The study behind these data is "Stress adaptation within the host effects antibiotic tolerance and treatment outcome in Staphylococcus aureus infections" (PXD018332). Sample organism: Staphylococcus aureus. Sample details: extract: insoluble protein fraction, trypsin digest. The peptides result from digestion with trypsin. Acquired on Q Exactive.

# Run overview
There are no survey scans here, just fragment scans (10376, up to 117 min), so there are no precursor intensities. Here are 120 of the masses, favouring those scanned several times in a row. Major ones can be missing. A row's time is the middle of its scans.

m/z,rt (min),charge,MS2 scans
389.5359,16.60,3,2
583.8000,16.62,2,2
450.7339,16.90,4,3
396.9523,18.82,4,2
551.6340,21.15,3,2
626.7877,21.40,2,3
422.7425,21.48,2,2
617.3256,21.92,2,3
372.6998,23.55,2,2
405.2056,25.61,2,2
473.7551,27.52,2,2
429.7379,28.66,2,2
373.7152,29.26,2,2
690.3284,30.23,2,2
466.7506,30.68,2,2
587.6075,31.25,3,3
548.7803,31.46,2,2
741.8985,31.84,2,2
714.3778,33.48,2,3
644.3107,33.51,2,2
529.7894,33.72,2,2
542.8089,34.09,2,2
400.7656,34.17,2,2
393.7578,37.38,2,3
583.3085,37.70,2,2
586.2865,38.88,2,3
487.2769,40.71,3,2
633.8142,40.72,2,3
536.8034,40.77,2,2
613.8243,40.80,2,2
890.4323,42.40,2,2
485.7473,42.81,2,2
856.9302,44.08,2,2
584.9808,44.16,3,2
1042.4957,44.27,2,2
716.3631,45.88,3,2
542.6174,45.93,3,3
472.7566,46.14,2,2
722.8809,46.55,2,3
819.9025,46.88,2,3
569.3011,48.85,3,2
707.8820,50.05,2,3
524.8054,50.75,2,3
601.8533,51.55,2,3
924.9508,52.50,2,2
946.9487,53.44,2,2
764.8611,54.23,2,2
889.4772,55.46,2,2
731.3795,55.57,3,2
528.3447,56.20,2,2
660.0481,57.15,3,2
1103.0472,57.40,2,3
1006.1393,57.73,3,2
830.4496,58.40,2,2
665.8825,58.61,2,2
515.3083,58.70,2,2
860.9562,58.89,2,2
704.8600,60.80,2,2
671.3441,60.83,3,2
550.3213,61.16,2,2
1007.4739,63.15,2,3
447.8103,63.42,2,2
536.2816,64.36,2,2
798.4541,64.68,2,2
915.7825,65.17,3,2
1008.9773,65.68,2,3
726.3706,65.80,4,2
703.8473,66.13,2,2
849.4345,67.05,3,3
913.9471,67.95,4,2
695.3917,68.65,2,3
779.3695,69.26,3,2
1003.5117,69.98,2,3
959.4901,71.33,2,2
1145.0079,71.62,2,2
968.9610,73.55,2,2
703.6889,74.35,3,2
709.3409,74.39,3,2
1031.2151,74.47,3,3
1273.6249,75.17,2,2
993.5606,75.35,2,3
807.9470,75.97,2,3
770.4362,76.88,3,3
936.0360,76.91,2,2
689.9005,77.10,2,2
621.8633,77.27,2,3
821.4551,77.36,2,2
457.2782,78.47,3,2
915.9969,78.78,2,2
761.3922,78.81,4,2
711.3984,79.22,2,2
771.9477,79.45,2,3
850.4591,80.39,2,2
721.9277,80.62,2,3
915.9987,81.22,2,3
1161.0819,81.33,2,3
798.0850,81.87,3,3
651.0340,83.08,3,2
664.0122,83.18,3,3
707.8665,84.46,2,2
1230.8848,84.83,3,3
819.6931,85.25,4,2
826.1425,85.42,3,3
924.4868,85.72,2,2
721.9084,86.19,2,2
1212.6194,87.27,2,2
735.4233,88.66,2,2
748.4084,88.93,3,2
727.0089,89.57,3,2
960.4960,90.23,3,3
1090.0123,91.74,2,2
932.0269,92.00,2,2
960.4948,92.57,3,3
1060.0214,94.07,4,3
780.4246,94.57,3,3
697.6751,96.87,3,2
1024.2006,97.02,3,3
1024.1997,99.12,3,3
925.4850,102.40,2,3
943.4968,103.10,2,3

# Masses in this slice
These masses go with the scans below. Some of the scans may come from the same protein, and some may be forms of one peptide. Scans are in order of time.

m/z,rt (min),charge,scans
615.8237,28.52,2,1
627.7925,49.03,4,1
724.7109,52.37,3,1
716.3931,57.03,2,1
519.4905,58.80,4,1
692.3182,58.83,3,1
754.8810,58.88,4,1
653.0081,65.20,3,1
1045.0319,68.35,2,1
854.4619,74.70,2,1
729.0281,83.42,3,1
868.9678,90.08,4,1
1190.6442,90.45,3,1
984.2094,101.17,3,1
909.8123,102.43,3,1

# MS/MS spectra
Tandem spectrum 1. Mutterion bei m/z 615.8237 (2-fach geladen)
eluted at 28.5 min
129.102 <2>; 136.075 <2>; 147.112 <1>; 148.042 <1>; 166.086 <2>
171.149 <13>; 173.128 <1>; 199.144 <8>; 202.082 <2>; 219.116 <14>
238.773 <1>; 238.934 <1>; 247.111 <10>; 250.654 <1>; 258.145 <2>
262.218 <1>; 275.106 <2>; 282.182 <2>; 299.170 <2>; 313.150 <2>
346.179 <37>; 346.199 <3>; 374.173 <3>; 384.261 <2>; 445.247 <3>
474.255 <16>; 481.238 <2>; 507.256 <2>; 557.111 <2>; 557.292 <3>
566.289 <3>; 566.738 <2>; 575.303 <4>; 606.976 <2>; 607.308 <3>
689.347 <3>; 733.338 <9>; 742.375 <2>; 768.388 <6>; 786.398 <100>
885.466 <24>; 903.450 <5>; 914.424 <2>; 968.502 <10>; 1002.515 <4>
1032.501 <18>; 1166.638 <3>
Fragment assignments: 786.398 (y7+), 346.179 (b3+), 885.466 (y8+), 1032.501 (y9+), 474.255 (y4+), 219.116 (int(VM[+15.9949]-CO)), 171.149 (a2+), 968.502 (y9-CH4SO+), 247.111 (int(VM[+15.9949])), 199.144 (b2+), 768.388 (y7-H2O+), 575.303 (y5+), 607.308 (precursor-NH3++), 566.289 (y10++), 689.347 (y6+), 557.292 (y5-H2O+), 445.247 (b4+), 258.145 (y2-H2O+), 129.102 (y1-H2O+), 313.150 (int(PNT)), 282.182 (b3-CH4SO+), 147.112 (y1+)
Best match: VVM[+15.9949]VPNTPTEK
Reliability: 0.99
Protein: Ribulose-5-phosphate reductase (gutB_5, A0A0D1EYX3)

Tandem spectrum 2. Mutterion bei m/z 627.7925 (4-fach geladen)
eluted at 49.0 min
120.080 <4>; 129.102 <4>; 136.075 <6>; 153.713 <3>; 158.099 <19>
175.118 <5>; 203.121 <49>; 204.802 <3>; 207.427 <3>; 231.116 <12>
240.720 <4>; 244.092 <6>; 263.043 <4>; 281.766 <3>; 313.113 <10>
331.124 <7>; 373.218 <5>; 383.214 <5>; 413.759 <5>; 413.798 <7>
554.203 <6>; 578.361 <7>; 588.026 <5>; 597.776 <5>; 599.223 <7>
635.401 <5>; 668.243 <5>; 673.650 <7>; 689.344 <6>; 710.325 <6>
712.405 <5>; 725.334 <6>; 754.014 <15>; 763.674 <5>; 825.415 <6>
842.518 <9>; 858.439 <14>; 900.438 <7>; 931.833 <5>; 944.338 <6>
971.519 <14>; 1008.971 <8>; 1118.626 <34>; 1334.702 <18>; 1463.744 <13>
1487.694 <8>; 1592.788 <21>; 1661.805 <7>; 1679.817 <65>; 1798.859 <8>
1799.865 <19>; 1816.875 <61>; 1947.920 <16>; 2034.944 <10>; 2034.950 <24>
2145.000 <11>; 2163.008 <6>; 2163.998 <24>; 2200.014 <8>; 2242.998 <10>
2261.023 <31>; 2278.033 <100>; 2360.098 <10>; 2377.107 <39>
Fragment assignments: 2278.033 (y19+), 1679.817 (y14+), 1816.875 (y15+), 203.121 (a2+), 2377.107 (y20+), 1118.626 (y9+), 2261.023 (y19-NH3+), 2034.950 (y17+), 1592.788 (y13+), 1799.865 (y15-NH3+), 1334.702 (y11+), 1947.920 (y16+), 1463.744 (y12+), 231.116 (b2+), 2145.000 (y18-H2O+), 313.113 (int(DQS-H2O)), 842.518 (y7+), 1008.971 (y17-H2O++), 1798.859 (y15-H2O+), 1661.805 (y14-H2O+), 331.124 (int(DQS)), 2163.008 (y18+), 244.092 (int(DQ)), 373.218 (y3+), 175.118 (y1+), 712.405 (y6-NH3+), 120.080 (immonium F)
Best match: MVDQSMHSEETDFELSLRPTR
Reliability: 0.99
Protein: Holliday junction branch migration complex subunit RuvB (ruvB, P66757)

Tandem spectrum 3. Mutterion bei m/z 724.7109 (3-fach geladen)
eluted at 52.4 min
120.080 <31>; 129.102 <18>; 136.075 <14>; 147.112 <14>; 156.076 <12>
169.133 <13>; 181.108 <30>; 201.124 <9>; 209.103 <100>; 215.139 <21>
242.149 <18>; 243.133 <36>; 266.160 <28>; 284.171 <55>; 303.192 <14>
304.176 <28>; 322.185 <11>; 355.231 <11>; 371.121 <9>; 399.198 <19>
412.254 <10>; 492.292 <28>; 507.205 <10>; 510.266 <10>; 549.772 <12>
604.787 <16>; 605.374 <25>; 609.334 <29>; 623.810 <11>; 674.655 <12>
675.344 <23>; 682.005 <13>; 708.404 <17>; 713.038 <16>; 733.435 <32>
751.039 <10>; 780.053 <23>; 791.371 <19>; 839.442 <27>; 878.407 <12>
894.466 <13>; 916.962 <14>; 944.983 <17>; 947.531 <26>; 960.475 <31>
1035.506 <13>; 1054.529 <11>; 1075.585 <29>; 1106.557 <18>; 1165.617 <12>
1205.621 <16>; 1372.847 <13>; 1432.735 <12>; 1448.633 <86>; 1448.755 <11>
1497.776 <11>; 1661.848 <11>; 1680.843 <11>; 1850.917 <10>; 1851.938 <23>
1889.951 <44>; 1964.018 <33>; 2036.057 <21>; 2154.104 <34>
Fragment assignments: 209.103 (b2+), 284.171 (y2+), 1964.018 (y17+), 733.435 (b7+), 960.475 (y8+), 181.108 (a2+), 1075.585 (b10+), 266.160 (y2-H2O+), 492.292 (b5+), 304.176 (b3-H2O+), 947.531 (b9+), 605.374 (b6+), 675.344 (y5+), 399.198 (y3+), 129.102 (y1-H2O+), 242.149 (int(LQ)), 944.983 (b17++), 604.787 (y10-NH3++), 147.112 (y1+), 136.075 (immonium Y), 303.192 (b6++), 916.962 (y16-H2O++), 1680.843 (y14+), 355.231 (int(LLQ)), 1497.776 (b14+), 322.185 (b3+), 412.254 (int(GLLQ)), 507.205 (int(DYID))
Best match: HALGLLQVDQHGLDYIDHK
Reliability: 0.99
Protein: Holliday junction branch migration complex subunit RuvB (ruvB, P66757)

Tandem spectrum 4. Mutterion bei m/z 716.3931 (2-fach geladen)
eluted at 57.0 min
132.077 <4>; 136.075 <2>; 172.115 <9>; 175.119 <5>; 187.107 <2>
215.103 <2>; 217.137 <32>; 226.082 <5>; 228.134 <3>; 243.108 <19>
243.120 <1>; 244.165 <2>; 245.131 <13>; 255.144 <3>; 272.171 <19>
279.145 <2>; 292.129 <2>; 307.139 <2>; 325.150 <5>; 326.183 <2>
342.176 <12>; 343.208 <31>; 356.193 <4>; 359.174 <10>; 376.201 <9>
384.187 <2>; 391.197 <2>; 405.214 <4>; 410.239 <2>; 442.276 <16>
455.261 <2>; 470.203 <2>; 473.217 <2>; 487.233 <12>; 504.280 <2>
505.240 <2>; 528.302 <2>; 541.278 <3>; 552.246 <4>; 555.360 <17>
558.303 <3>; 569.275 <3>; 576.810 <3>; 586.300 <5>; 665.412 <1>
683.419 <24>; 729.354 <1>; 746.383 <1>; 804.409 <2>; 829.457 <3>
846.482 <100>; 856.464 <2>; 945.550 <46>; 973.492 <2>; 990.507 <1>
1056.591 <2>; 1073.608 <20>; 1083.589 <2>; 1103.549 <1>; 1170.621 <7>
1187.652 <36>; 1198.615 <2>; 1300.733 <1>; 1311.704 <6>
Fragment assignments: 846.482 (y7+), 945.550 (y8+), 1187.652 (y10+), 217.137 (a2+), 343.208 (y3+), 683.419 (y6+), 1073.608 (y9+), 243.108 (int(NQ)), 272.171 (y2+), 555.360 (y5+), 442.276 (y4+), 245.131 (b2+), 487.233 (b4+), 342.176 (int(NQV)), 359.174 (b3+), 1170.621 (y10-NH3+), 586.300 (b5+), 175.119 (y1+), 356.193 (int(INQ)), 405.214 (int(YQL)), 569.275 (b5-NH3+), 255.144 (y2-NH3+), 228.134 (int(IN)), 829.457 (y7-NH3+), 558.303 (a5+), 505.240 (int(NQVY)), 292.129 (int(YQ)), 391.197 (int(QVY)), 470.203 (b4-NH3+), 1056.591 (y9-NH3+), 136.075 (immonium Y), 326.183 (y3-NH3+), 504.280 (int(VYQL)), 455.261 (int(INQV)), 990.507 (b8+), 1300.733 (y11+)
Best match: MINQVYQLVAPR
Reliability: 0.99
Protein: Ribulose-5-phosphate reductase (gutB_5, A0A0D1EYX3)

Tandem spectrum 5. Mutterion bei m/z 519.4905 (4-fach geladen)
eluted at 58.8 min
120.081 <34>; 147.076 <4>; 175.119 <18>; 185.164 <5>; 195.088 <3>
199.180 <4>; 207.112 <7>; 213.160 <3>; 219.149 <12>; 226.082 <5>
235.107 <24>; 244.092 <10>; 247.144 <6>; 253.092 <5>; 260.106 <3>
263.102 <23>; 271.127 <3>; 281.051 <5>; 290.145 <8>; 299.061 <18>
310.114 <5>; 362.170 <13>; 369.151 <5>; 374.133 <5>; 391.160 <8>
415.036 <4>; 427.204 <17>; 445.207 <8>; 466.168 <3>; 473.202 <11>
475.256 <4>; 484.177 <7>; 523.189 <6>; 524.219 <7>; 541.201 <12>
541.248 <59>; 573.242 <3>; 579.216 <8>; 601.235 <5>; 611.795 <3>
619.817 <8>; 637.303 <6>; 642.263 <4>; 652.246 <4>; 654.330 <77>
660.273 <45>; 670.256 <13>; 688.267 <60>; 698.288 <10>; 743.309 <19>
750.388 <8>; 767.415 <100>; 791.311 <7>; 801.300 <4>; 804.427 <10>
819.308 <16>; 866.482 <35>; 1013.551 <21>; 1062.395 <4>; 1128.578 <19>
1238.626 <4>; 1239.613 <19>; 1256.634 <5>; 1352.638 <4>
Fragment assignments: 767.415 (y6+), 654.330 (y5+), 688.267 (b7+), 541.248 (y4+), 660.273 (a7+), 866.482 (y7+), 120.081 (immonium F), 235.107 (int(DF-CO)), 263.102 (int(DF)), 1013.551 (y8+), 1128.578 (y9+), 1239.613 (y10-NH3+), 175.119 (y1+), 427.204 (y3+), 819.308 (b8+), 362.170 (int(DFV)), 670.256 (b7-H2O+), 219.149 (int(FV-CO)), 541.201 (b6+), 244.092 (int(QD)), 290.145 (y2+), 750.388 (y6-NH3+), 619.817 (y10-H2O++), 391.160 (int(QDF)), 524.219 (y4-NH3+), 484.177 (b5+), 791.311 (a8+), 523.189 (b6-H2O+), 247.144 (int(FV)), 637.303 (y5-NH3+), 369.151 (b4+), 185.164 (int(VL-CO)), 253.092 (int(HD)), 310.114 (int(GHD)), 1256.634 (y10+), 1062.395 (b10+), 147.076 (a2+), 1238.626 (y10-H2O+), 475.256 (int(DFVL)), 801.300 (b8-H2O+), 260.106 (int(MQ)), 466.168 (b5-H2O+), 213.160 (int(VL)), 195.088 (int(GH)), 271.127 (y4++)
Best match: SSGHDGFMQDFVLLNHDR
Reliability: 0.99
Protein: Ribulose-5-phosphate reductase (gutB_5, A0A0D1EYX3)

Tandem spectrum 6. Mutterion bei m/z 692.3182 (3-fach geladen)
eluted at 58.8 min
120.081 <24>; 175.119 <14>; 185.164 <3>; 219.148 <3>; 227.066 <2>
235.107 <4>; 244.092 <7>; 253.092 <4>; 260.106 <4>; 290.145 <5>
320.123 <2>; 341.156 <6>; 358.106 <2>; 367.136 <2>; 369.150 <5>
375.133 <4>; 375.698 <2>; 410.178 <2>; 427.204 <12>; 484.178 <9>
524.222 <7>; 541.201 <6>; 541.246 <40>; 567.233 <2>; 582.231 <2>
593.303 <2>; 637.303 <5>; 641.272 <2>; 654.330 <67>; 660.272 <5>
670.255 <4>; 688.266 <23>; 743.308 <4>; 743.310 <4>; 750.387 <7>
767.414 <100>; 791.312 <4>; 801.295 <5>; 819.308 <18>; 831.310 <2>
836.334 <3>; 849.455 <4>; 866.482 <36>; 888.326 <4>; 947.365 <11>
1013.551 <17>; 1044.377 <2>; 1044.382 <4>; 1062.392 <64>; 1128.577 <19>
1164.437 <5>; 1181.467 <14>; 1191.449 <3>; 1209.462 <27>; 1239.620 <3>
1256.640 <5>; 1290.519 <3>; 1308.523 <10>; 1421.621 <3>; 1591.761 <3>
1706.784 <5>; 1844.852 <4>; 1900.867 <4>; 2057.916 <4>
Same neutral mass as scan 5, in a different charge state and at about the same time. The peaks in common include scan 5's y3+, y4+, y5+, y6+, y7+, y8+, y9+ and y10+.
Fragment assignments: 767.414 (y6+), 654.330 (y5+), 1062.392 (b10+), 541.246 (y4+), 866.482 (y7+), 1209.462 (b11+), 120.081 (immonium F), 688.266 (b7+), 1128.577 (y9+), 819.308 (b8+), 1013.551 (y8+), 1181.467 (a11+), 175.119 (y1+), 427.204 (y3+), 947.365 (b9+), 1308.523 (b12+), 484.178 (b5+), 750.387 (y6-NH3+), 524.222 (y4-NH3+), 244.092 (int(QD)), 541.201 (b6+), 341.156 (a4+), 369.150 (b4+), 290.145 (y2+), 1706.784 (y14+), 637.303 (y5-NH3+), 1256.640 (y10+), 660.272 (a7+), 801.295 (b8-H2O+), 253.092 (int(HD)), 849.455 (y7-NH3+), 791.312 (a8+), 260.106 (int(MQ)), 1900.867 (y16+), 1044.382 (b10-H2O+), 670.255 (b7-H2O+), 375.133 (int(MQD)), 1591.761 (y13+), 1191.449 (b11-H2O+), 1421.621 (b13+), 1239.620 (y10-NH3+), 1290.519 (b12-H2O+), 367.136 (int(NHD)), 410.178 (y3-NH3+), 320.123 (int(DGF)), 375.698 (y6-NH3++)
Best match: SSGHDGFMQDFVLLNHDR
Reliability: 0.99
Protein: Ribulose-5-phosphate reductase (gutB_5, A0A0D1EYX3)

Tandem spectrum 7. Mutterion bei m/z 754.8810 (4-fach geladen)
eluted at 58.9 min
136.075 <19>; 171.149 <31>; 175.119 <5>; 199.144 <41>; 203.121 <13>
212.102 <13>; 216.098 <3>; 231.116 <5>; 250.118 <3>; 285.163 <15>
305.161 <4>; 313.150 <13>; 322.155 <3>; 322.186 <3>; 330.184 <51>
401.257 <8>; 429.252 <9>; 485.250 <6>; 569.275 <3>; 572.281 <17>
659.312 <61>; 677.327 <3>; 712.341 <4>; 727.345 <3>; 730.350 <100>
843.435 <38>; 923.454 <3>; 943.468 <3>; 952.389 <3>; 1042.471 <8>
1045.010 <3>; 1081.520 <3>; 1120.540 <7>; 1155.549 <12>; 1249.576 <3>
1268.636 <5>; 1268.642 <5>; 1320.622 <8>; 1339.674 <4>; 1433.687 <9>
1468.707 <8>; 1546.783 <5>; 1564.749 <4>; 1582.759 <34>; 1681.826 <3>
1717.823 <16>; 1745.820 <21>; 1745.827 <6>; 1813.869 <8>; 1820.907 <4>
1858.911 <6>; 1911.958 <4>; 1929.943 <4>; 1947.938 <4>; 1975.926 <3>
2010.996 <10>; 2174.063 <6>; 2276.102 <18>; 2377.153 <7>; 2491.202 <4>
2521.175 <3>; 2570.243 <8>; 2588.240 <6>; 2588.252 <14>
Fragment assignments: 730.350 (y6+), 659.312 (y5+), 330.184 (b3+), 199.144 (b2+), 843.435 (y7+), 171.149 (a2+), 136.075 (immonium Y), 2276.102 (y19+), 572.281 (y4+), 2588.252 (y22+), 203.121 (int(VM-CO)), 313.150 (int(PNT)), 212.102 (int(PN)), 2010.996 (b18+), 429.252 (b4+), 401.257 (a4+), 2570.243 (y22-H2O+), 1320.622 (y11+), 2377.153 (y20+), 1120.540 (y9+), 485.250 (y3+), 2174.063 (b19+), 175.119 (y1+), 231.116 (int(VM)), 1546.783 (y13+), 305.161 (y2-NH3+), 2491.202 (y21+), 1820.907 (y15+), 712.341 (y6-H2O+), 727.345 (b13-NH3++), 1081.520 (y18-NH3++), 322.186 (y2+), 1249.576 (y10+), 216.098 (int(NT))
Best match: VVMVPNTPTEQHHIIAENYLASSYFR
Reliability: 0.99
Protein: a variant or close relative of Ribulose-5-phosphate reductase (gutB_5, A0A0D1EYX3)

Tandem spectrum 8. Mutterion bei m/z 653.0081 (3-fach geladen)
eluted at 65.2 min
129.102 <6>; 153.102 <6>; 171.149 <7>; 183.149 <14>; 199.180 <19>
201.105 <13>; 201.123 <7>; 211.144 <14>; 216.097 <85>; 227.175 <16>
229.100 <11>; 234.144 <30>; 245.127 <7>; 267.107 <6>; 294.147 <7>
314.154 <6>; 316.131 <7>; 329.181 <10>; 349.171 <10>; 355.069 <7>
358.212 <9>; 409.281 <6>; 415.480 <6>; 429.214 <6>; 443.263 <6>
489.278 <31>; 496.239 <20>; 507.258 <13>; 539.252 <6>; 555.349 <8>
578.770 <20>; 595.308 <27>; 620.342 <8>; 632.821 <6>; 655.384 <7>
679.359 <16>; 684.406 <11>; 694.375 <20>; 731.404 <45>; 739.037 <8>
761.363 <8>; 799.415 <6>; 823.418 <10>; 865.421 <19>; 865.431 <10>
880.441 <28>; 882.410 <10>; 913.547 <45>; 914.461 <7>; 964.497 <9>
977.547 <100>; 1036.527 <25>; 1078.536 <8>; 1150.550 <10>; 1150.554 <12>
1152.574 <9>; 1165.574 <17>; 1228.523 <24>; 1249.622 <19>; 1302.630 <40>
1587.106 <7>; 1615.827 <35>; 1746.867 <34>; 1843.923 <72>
Fragment assignments: 1843.923 (y17+), 1302.630 (y12+), 1615.827 (y15+), 1746.867 (y16+), 234.144 (y2+), 880.441 (y8+), 595.308 (y5+), 1036.527 (y10+), 496.239 (y4+), 694.375 (y6+), 199.180 (int(LI-CO)), 1165.574 (y11+), 227.175 (int(LI)), 679.359 (int(PMSLIH)), 183.149 (a2+), 211.144 (b2+), 201.105 (int(PM-CO)), 229.100 (int(PM)), 823.418 (y7+), 349.171 (y3+), 865.431 (y16-NH3++), 201.123 (int(SL)), 316.131 (int(PMS)), 655.384 (b6+), 129.102 (y1-H2O+), 799.415 (y15-H2O++), 267.107 (int(HE)), 429.214 (b4+)
Best match: LPMSLIHEGVGEVVFDSK
Reliability: 0.99
Protein: Ribulose-5-phosphate reductase (gutB_5, A0A0D1EYX3)

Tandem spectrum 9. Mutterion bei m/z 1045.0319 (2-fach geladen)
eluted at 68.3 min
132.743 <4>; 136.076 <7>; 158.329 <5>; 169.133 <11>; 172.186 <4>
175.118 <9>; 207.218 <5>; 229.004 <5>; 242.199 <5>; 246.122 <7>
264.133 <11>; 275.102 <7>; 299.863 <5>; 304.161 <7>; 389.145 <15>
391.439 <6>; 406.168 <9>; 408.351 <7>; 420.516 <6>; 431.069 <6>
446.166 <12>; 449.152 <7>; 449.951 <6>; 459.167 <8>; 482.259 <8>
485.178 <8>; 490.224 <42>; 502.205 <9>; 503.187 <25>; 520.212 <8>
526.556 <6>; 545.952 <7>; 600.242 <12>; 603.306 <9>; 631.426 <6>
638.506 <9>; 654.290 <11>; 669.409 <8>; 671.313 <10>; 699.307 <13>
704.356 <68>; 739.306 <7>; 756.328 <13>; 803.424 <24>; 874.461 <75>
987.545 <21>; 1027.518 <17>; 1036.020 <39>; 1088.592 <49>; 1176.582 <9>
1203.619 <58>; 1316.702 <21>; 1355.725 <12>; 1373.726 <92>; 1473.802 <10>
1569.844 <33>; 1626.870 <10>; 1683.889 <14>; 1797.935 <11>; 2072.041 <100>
Fragment assignments: 1373.726 (y13+), 874.461 (y8+), 704.356 (y6+), 1203.619 (y11+), 1088.592 (y10+), 490.224 (y4+), 1036.020 (precursor-H2O++), 1569.844 (y15+), 503.187 (b5-NH3+), 803.424 (y7+), 987.545 (y9+), 1316.702 (y12+), 389.145 (b3-NH3+), 1683.889 (y17+), 699.307 (b7-NH3+), 756.328 (b8-NH3+), 600.242 (b6-NH3+), 446.166 (b4-NH3+), 1355.725 (y13-H2O+), 264.133 (a2+), 1797.935 (y18+), 1626.870 (y16+), 406.168 (b3+), 603.306 (y5+), 175.118 (y1+), 502.205 (b5-H2O+), 482.259 (int(PVGLD)), 520.212 (b5+), 275.102 (b2-NH3+), 304.161 (y2+), 136.076 (immonium Y)
Best match: QYNGGPVGLDTIAVTIGEER
Reliability: 0.99
Protein: Holliday junction branch migration complex subunit RuvB (ruvB, P66757)

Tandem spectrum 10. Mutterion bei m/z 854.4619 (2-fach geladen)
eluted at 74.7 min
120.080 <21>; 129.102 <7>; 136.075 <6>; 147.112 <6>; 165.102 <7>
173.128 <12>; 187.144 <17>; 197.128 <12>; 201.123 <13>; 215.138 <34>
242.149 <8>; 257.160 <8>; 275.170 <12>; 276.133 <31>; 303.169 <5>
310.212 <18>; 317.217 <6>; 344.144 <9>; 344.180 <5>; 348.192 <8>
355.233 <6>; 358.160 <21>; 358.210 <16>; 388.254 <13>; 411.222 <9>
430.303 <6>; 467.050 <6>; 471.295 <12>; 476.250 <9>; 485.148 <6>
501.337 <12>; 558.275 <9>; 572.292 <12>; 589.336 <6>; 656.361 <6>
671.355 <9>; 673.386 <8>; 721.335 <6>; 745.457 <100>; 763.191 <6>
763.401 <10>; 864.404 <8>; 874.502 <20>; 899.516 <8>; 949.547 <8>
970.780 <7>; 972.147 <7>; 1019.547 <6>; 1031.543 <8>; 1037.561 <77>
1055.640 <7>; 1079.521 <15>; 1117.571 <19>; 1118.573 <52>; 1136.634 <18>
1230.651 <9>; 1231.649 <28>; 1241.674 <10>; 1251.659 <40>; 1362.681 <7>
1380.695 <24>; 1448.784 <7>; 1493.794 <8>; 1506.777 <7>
Fragment assignments: 745.457 (y6+), 1037.561 (y8+), 1251.659 (y10+), 215.138 (b2+), 1380.695 (y11+), 120.080 (immonium F), 358.160 (int(IED)), 874.502 (y7+), 1136.634 (y9+), 310.212 (b3-H2O+), 187.144 (a2+), 358.210 (int(PFL)), 388.254 (y3+), 471.295 (int(PFLI)), 501.337 (y4+), 572.292 (b5+), 275.170 (y2+), 197.128 (b2-H2O+), 344.144 (int(EDV)), 671.355 (b6+), 1493.794 (y12+), 242.149 (int(IQ)), 257.160 (y2-H2O+), 1362.681 (y11-H2O+), 129.102 (y1-H2O+), 1019.547 (y8-H2O+), 355.233 (int(LIQ)), 147.112 (y1+), 136.075 (immonium Y), 344.180 (int(TIE))
Best match: ITIEDVYEPFLIQK
Reliability: 0.99
Protein: Holliday junction branch migration complex subunit RuvB (ruvB, P66757)

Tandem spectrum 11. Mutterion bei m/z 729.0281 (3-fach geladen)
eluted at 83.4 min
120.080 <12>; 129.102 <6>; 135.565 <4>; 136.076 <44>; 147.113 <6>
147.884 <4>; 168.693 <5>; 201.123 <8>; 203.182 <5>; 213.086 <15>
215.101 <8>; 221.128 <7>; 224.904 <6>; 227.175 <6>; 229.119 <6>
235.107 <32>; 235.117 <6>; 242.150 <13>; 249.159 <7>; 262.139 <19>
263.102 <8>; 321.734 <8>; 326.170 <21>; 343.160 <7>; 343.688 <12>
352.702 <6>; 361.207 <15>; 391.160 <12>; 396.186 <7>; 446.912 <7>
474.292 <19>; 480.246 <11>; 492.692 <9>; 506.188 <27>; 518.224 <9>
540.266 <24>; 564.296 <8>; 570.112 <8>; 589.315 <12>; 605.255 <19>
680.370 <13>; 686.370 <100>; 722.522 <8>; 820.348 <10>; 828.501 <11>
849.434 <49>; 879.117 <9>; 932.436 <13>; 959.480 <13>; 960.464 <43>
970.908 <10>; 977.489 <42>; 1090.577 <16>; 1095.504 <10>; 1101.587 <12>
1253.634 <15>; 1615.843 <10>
Fragment assignments: 686.370 (y6+), 849.434 (y7+), 136.076 (immonium Y), 960.464 (y8-NH3+), 977.489 (y8+), 235.107 (a2+), 506.188 (b4+), 540.266 (int(PDIVD)), 326.170 (int(PDI)), 605.255 (b5+), 474.292 (y4+), 262.139 (y2+), 1090.577 (y9+), 1253.634 (y10+), 361.207 (y3+), 213.086 (int(PD)), 959.480 (y8-H2O+), 932.436 (b8+), 242.150 (int(IQ)), 120.080 (immonium F), 343.688 (y6++), 589.315 (y5+), 391.160 (b3+), 480.246 (y8-H2O++), 1095.504 (b9+), 215.101 (int(DV)), 263.102 (b2+), 201.123 (int(DL-CO)), 343.160 (int(QDV)), 129.102 (y1-H2O+), 229.119 (int(DL)), 147.113 (y1+)
Best match: DFQDVVDLYIQYPDIVDK
Reliability: 0.99
Protein: Ribulose-5-phosphate reductase (gutB_5, A0A0D1EYX3)

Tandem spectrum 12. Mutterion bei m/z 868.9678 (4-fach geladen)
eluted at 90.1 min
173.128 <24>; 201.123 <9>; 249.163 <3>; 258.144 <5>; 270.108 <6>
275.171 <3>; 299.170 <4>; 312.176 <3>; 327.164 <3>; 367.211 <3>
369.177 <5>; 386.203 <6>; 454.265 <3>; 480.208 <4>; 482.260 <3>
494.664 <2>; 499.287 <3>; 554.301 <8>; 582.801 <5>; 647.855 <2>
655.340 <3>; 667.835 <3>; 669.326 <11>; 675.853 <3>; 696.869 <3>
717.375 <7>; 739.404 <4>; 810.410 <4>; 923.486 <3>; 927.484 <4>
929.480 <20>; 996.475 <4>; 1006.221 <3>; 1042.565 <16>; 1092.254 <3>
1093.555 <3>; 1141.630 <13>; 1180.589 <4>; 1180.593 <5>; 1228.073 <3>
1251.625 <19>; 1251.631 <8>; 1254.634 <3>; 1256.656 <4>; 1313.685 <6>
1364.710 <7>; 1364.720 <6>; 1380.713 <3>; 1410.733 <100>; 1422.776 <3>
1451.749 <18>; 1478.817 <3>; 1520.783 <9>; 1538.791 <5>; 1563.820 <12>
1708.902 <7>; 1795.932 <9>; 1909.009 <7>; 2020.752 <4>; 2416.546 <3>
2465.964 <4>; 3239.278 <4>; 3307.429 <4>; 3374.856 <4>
Fragment assignments: 1410.733 (y12+), 173.128 (a2+), 929.480 (y7+), 1451.749 (b15+), 1042.565 (y8+), 1141.630 (y9+), 669.326 (y5+), 1795.932 (y16+), 1520.783 (y13-H2O+), 201.123 (b2+), 554.301 (y4+), 1909.009 (y17+), 1708.902 (y15+), 717.375 (b15-H2O++), 386.203 (int(SGLQ)), 1313.685 (y11+), 270.108 (int(PGD)), 1538.791 (y13+), 258.144 (int(LSG)), 369.177 (int(PGDV)), 299.170 (int(GLQ)), 1256.656 (y10+), 927.484 (b9+), 655.340 (b13++), 482.260 (int(PGDVL)), 696.869 (y12-H2O++), 1380.713 (b14+), 327.164 (b4-H2O+), 312.176 (y2+)
Best match: TVSGPSLERPGDLAAILSGLQPGDVLFIDEIHR
Reliability: 0.98
Protein: Holliday junction branch migration complex subunit RuvB (ruvB, P66757)

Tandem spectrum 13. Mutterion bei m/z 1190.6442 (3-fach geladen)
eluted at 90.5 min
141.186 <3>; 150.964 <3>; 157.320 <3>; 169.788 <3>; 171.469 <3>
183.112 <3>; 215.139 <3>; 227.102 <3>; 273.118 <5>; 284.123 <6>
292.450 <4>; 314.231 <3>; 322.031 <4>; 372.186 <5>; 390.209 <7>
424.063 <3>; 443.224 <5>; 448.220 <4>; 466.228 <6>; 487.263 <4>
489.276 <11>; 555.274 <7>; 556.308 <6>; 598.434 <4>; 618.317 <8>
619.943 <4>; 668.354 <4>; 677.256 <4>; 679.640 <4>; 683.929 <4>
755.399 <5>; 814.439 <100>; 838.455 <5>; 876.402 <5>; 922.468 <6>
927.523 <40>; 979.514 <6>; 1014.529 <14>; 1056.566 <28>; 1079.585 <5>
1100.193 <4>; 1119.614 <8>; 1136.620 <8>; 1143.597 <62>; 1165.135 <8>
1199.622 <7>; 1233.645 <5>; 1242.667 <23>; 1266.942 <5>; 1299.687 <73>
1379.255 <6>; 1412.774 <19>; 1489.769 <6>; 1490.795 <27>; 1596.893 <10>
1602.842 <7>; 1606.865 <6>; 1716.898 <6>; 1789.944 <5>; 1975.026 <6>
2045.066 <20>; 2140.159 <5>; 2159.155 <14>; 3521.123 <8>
Fragment assignments: 814.439 (y7+), 1299.687 (y12+), 1143.597 (y10+), 927.523 (y8+), 1056.566 (y9+), 1490.795 (b14+), 1242.667 (y11+), 2045.066 (b20+), 1412.774 (y13+), 1014.529 (b20-NH3++), 489.276 (y4+), 1596.893 (y15+), 618.317 (y5+), 555.274 (int(PEGSIA)), 390.209 (y3+), 1716.898 (b16+), 284.123 (int(PEG)), 556.308 (b6+), 922.468 (b18-NH3++), 443.224 (b5+), 1079.585 (b21++), 372.186 (b4+), 273.118 (b3+), 227.102 (int(PE))
Best match: GSQVALQQIVEHISPEGSIALLGVSELPVEVNTR
Reliability: 0.99
Protein: a variant or close relative of Ribulose-5-phosphate reductase (gutB_5, A0A0D1EYX3)

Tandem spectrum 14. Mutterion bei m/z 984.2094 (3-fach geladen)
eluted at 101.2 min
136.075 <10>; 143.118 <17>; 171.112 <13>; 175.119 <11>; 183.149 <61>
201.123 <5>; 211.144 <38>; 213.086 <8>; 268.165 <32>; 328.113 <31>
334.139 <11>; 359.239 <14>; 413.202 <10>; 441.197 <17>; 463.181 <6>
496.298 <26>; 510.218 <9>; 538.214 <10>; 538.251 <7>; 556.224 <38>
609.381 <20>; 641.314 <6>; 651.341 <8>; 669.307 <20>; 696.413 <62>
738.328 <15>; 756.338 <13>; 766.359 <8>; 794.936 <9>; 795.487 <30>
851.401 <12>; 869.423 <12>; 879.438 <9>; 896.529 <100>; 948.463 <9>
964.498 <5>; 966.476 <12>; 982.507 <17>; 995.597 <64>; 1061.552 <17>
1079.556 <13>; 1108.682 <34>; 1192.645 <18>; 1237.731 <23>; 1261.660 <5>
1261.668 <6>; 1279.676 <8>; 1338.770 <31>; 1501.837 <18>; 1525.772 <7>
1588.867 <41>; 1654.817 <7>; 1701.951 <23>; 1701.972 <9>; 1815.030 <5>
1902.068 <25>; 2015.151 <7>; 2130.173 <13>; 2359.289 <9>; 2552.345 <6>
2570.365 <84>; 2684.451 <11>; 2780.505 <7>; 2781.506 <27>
Fragment assignments: 896.529 (y8+), 2570.365 (y23+), 995.597 (y9+), 696.413 (y6+), 183.149 (int(PL-CO)), 1588.867 (y14+), 556.224 (int(PDDID)), 211.144 (int(PL)), 1108.682 (y10+), 268.165 (b3+), 1338.770 (y12+), 328.113 (int(PDD)), 795.487 (y7+), 496.298 (y4+), 1902.068 (y17+), 1237.731 (y11+), 1701.951 (y15+), 669.307 (int(PDDIDL)), 609.381 (y5+), 1501.837 (y13+), 441.197 (int(LPDD)), 143.118 (a2+), 359.239 (y3+), 2130.173 (y19+), 171.112 (b2+), 175.119 (y1+), 136.075 (immonium Y), 794.936 (y14++), 213.086 (int(PD)), 2015.151 (y18+), 2780.505 (y25+), 538.251 (int(PLPDD)), 2552.345 (y23-H2O+), 201.123 (int(LS)), 1815.030 (y16+)
Best match: AVPLPDDIDLSIISYTELVTVSLHAIR
Reliability: 0.99
Protein: Ribulose-5-phosphate reductase (gutB_5, A0A0D1EYX3)

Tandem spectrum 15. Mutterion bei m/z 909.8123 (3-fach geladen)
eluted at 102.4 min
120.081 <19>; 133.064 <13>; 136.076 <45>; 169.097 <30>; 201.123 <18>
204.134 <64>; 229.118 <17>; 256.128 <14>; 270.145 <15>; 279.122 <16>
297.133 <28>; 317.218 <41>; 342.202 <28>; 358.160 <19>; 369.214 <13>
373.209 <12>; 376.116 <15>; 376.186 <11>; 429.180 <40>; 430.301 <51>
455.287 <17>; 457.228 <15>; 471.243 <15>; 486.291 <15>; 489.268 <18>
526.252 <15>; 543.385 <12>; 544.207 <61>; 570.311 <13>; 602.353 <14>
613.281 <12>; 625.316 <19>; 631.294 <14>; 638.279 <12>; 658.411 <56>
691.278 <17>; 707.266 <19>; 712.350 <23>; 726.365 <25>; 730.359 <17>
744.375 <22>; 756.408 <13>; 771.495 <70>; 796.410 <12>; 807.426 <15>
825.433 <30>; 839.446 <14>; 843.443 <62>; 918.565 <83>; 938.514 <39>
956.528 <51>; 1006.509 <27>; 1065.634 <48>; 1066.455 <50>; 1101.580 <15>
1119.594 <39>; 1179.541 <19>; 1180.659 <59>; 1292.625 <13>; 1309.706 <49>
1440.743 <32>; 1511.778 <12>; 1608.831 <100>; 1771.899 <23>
Fragment assignments: 1608.831 (y14+), 918.565 (y8+), 771.495 (y7+), 204.134 (y2+), 843.443 (b8+), 544.207 (int(PAMED)), 1180.659 (y10+), 658.411 (y6+), 430.301 (y4+), 956.528 (b9+), 1309.706 (y11+), 1065.634 (y9+), 136.076 (immonium Y), 317.218 (y3+), 429.180 (int(PAME)), 938.514 (b9-H2O+), 1119.594 (b10+), 1440.743 (y12+), 169.097 (int(PA)), 825.433 (b8-H2O+), 342.202 (int(EVL)), 726.365 (b7-H2O+), 1771.899 (y15+), 744.375 (b7+), 358.160 (int(VEE)), 120.081 (immonium F), 201.123 (b2+), 489.268 (int(FLDI)), 455.287 (int(LDII)), 691.278 (int(PAMEDF)), 229.118 (int(VE)), 486.291 (b5+), 1101.580 (b10-H2O+), 270.145 (b3-H2O+), 471.243 (int(EEVL)), 457.228 (int(VVEE)), 376.116 (int(MED)), 369.214 (b4-H2O+), 796.410 (y14-NH3++), 543.385 (y5+), 373.209 (int(SSVV)), 1511.778 (y13+), 376.186 (int(FLD))
Best match: LSSVVEEVLYPAMEDFFLDIIIGK
Reliability: 0.99
Protein: Holliday junction branch migration complex subunit RuvB (ruvB, P66757)

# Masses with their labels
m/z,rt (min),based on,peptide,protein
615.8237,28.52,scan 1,VVM[+15.9949]VPNTPTEK,Ribulose-5-phosphate reductase (A0A0D1EYX3)
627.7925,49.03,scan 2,MVDQSMHSEETDFELSLRPTR,ruvB
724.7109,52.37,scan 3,HALGLLQVDQHGLDYIDHK,ruvB
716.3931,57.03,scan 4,MINQVYQLVAPR,Ribulose-5-phosphate reductase (A0A0D1EYX3)
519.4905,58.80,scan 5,SSGHDGFMQDFVLLNHDR,Ribulose-5-phosphate reductase (A0A0D1EYX3)
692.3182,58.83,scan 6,SSGHDGFMQDFVLLNHDR,Ribulose-5-phosphate reductase (A0A0D1EYX3)
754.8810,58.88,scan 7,VVMVPNTPTEQHHIIAENYLASSYFR,a variant or close relative of Ribulose-5-phosphate reductase (A0A0D1EYX3)
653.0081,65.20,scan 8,LPMSLIHEGVGEVVFDSK,Ribulose-5-phosphate reductase (A0A0D1EYX3)
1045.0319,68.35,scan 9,QYNGGPVGLDTIAVTIGEER,ruvB
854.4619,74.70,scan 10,ITIEDVYEPFLIQK,ruvB
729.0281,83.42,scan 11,DFQDVVDLYIQYPDIVDK,Ribulose-5-phosphate reductase (A0A0D1EYX3)
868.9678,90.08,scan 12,TVSGPSLERPGDLAAILSGLQPGDVLFIDEIHR,ruvB
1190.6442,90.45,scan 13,GSQVALQQIVEHISPEGSIALLGVSELPVEVNTR,a variant or close relative of Ribulose-5-phosphate reductase (A0A0D1EYX3)
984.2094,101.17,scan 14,AVPLPDDIDLSIISYTELVTVSLHAIR,Ribulose-5-phosphate reductase (A0A0D1EYX3)
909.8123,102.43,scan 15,LSSVVEEVLYPAMEDFFLDIIIGK,ruvB

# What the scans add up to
- Scans 1, 4, 5, 6, 7, 8, 11, 13 and 14: 8 peptides of Ribulose-5-phosphate reductase (gutB_5, A0A0D1EYX3) or of its close relatives.
- Scans 2, 3, 9, 10, 12 and 15: 6 peptides of Holliday junction branch migration complex subunit RuvB (ruvB, P66757). These scans cover residues 5-25, 83-139, 247-265 and 273-306 of its 334 residues.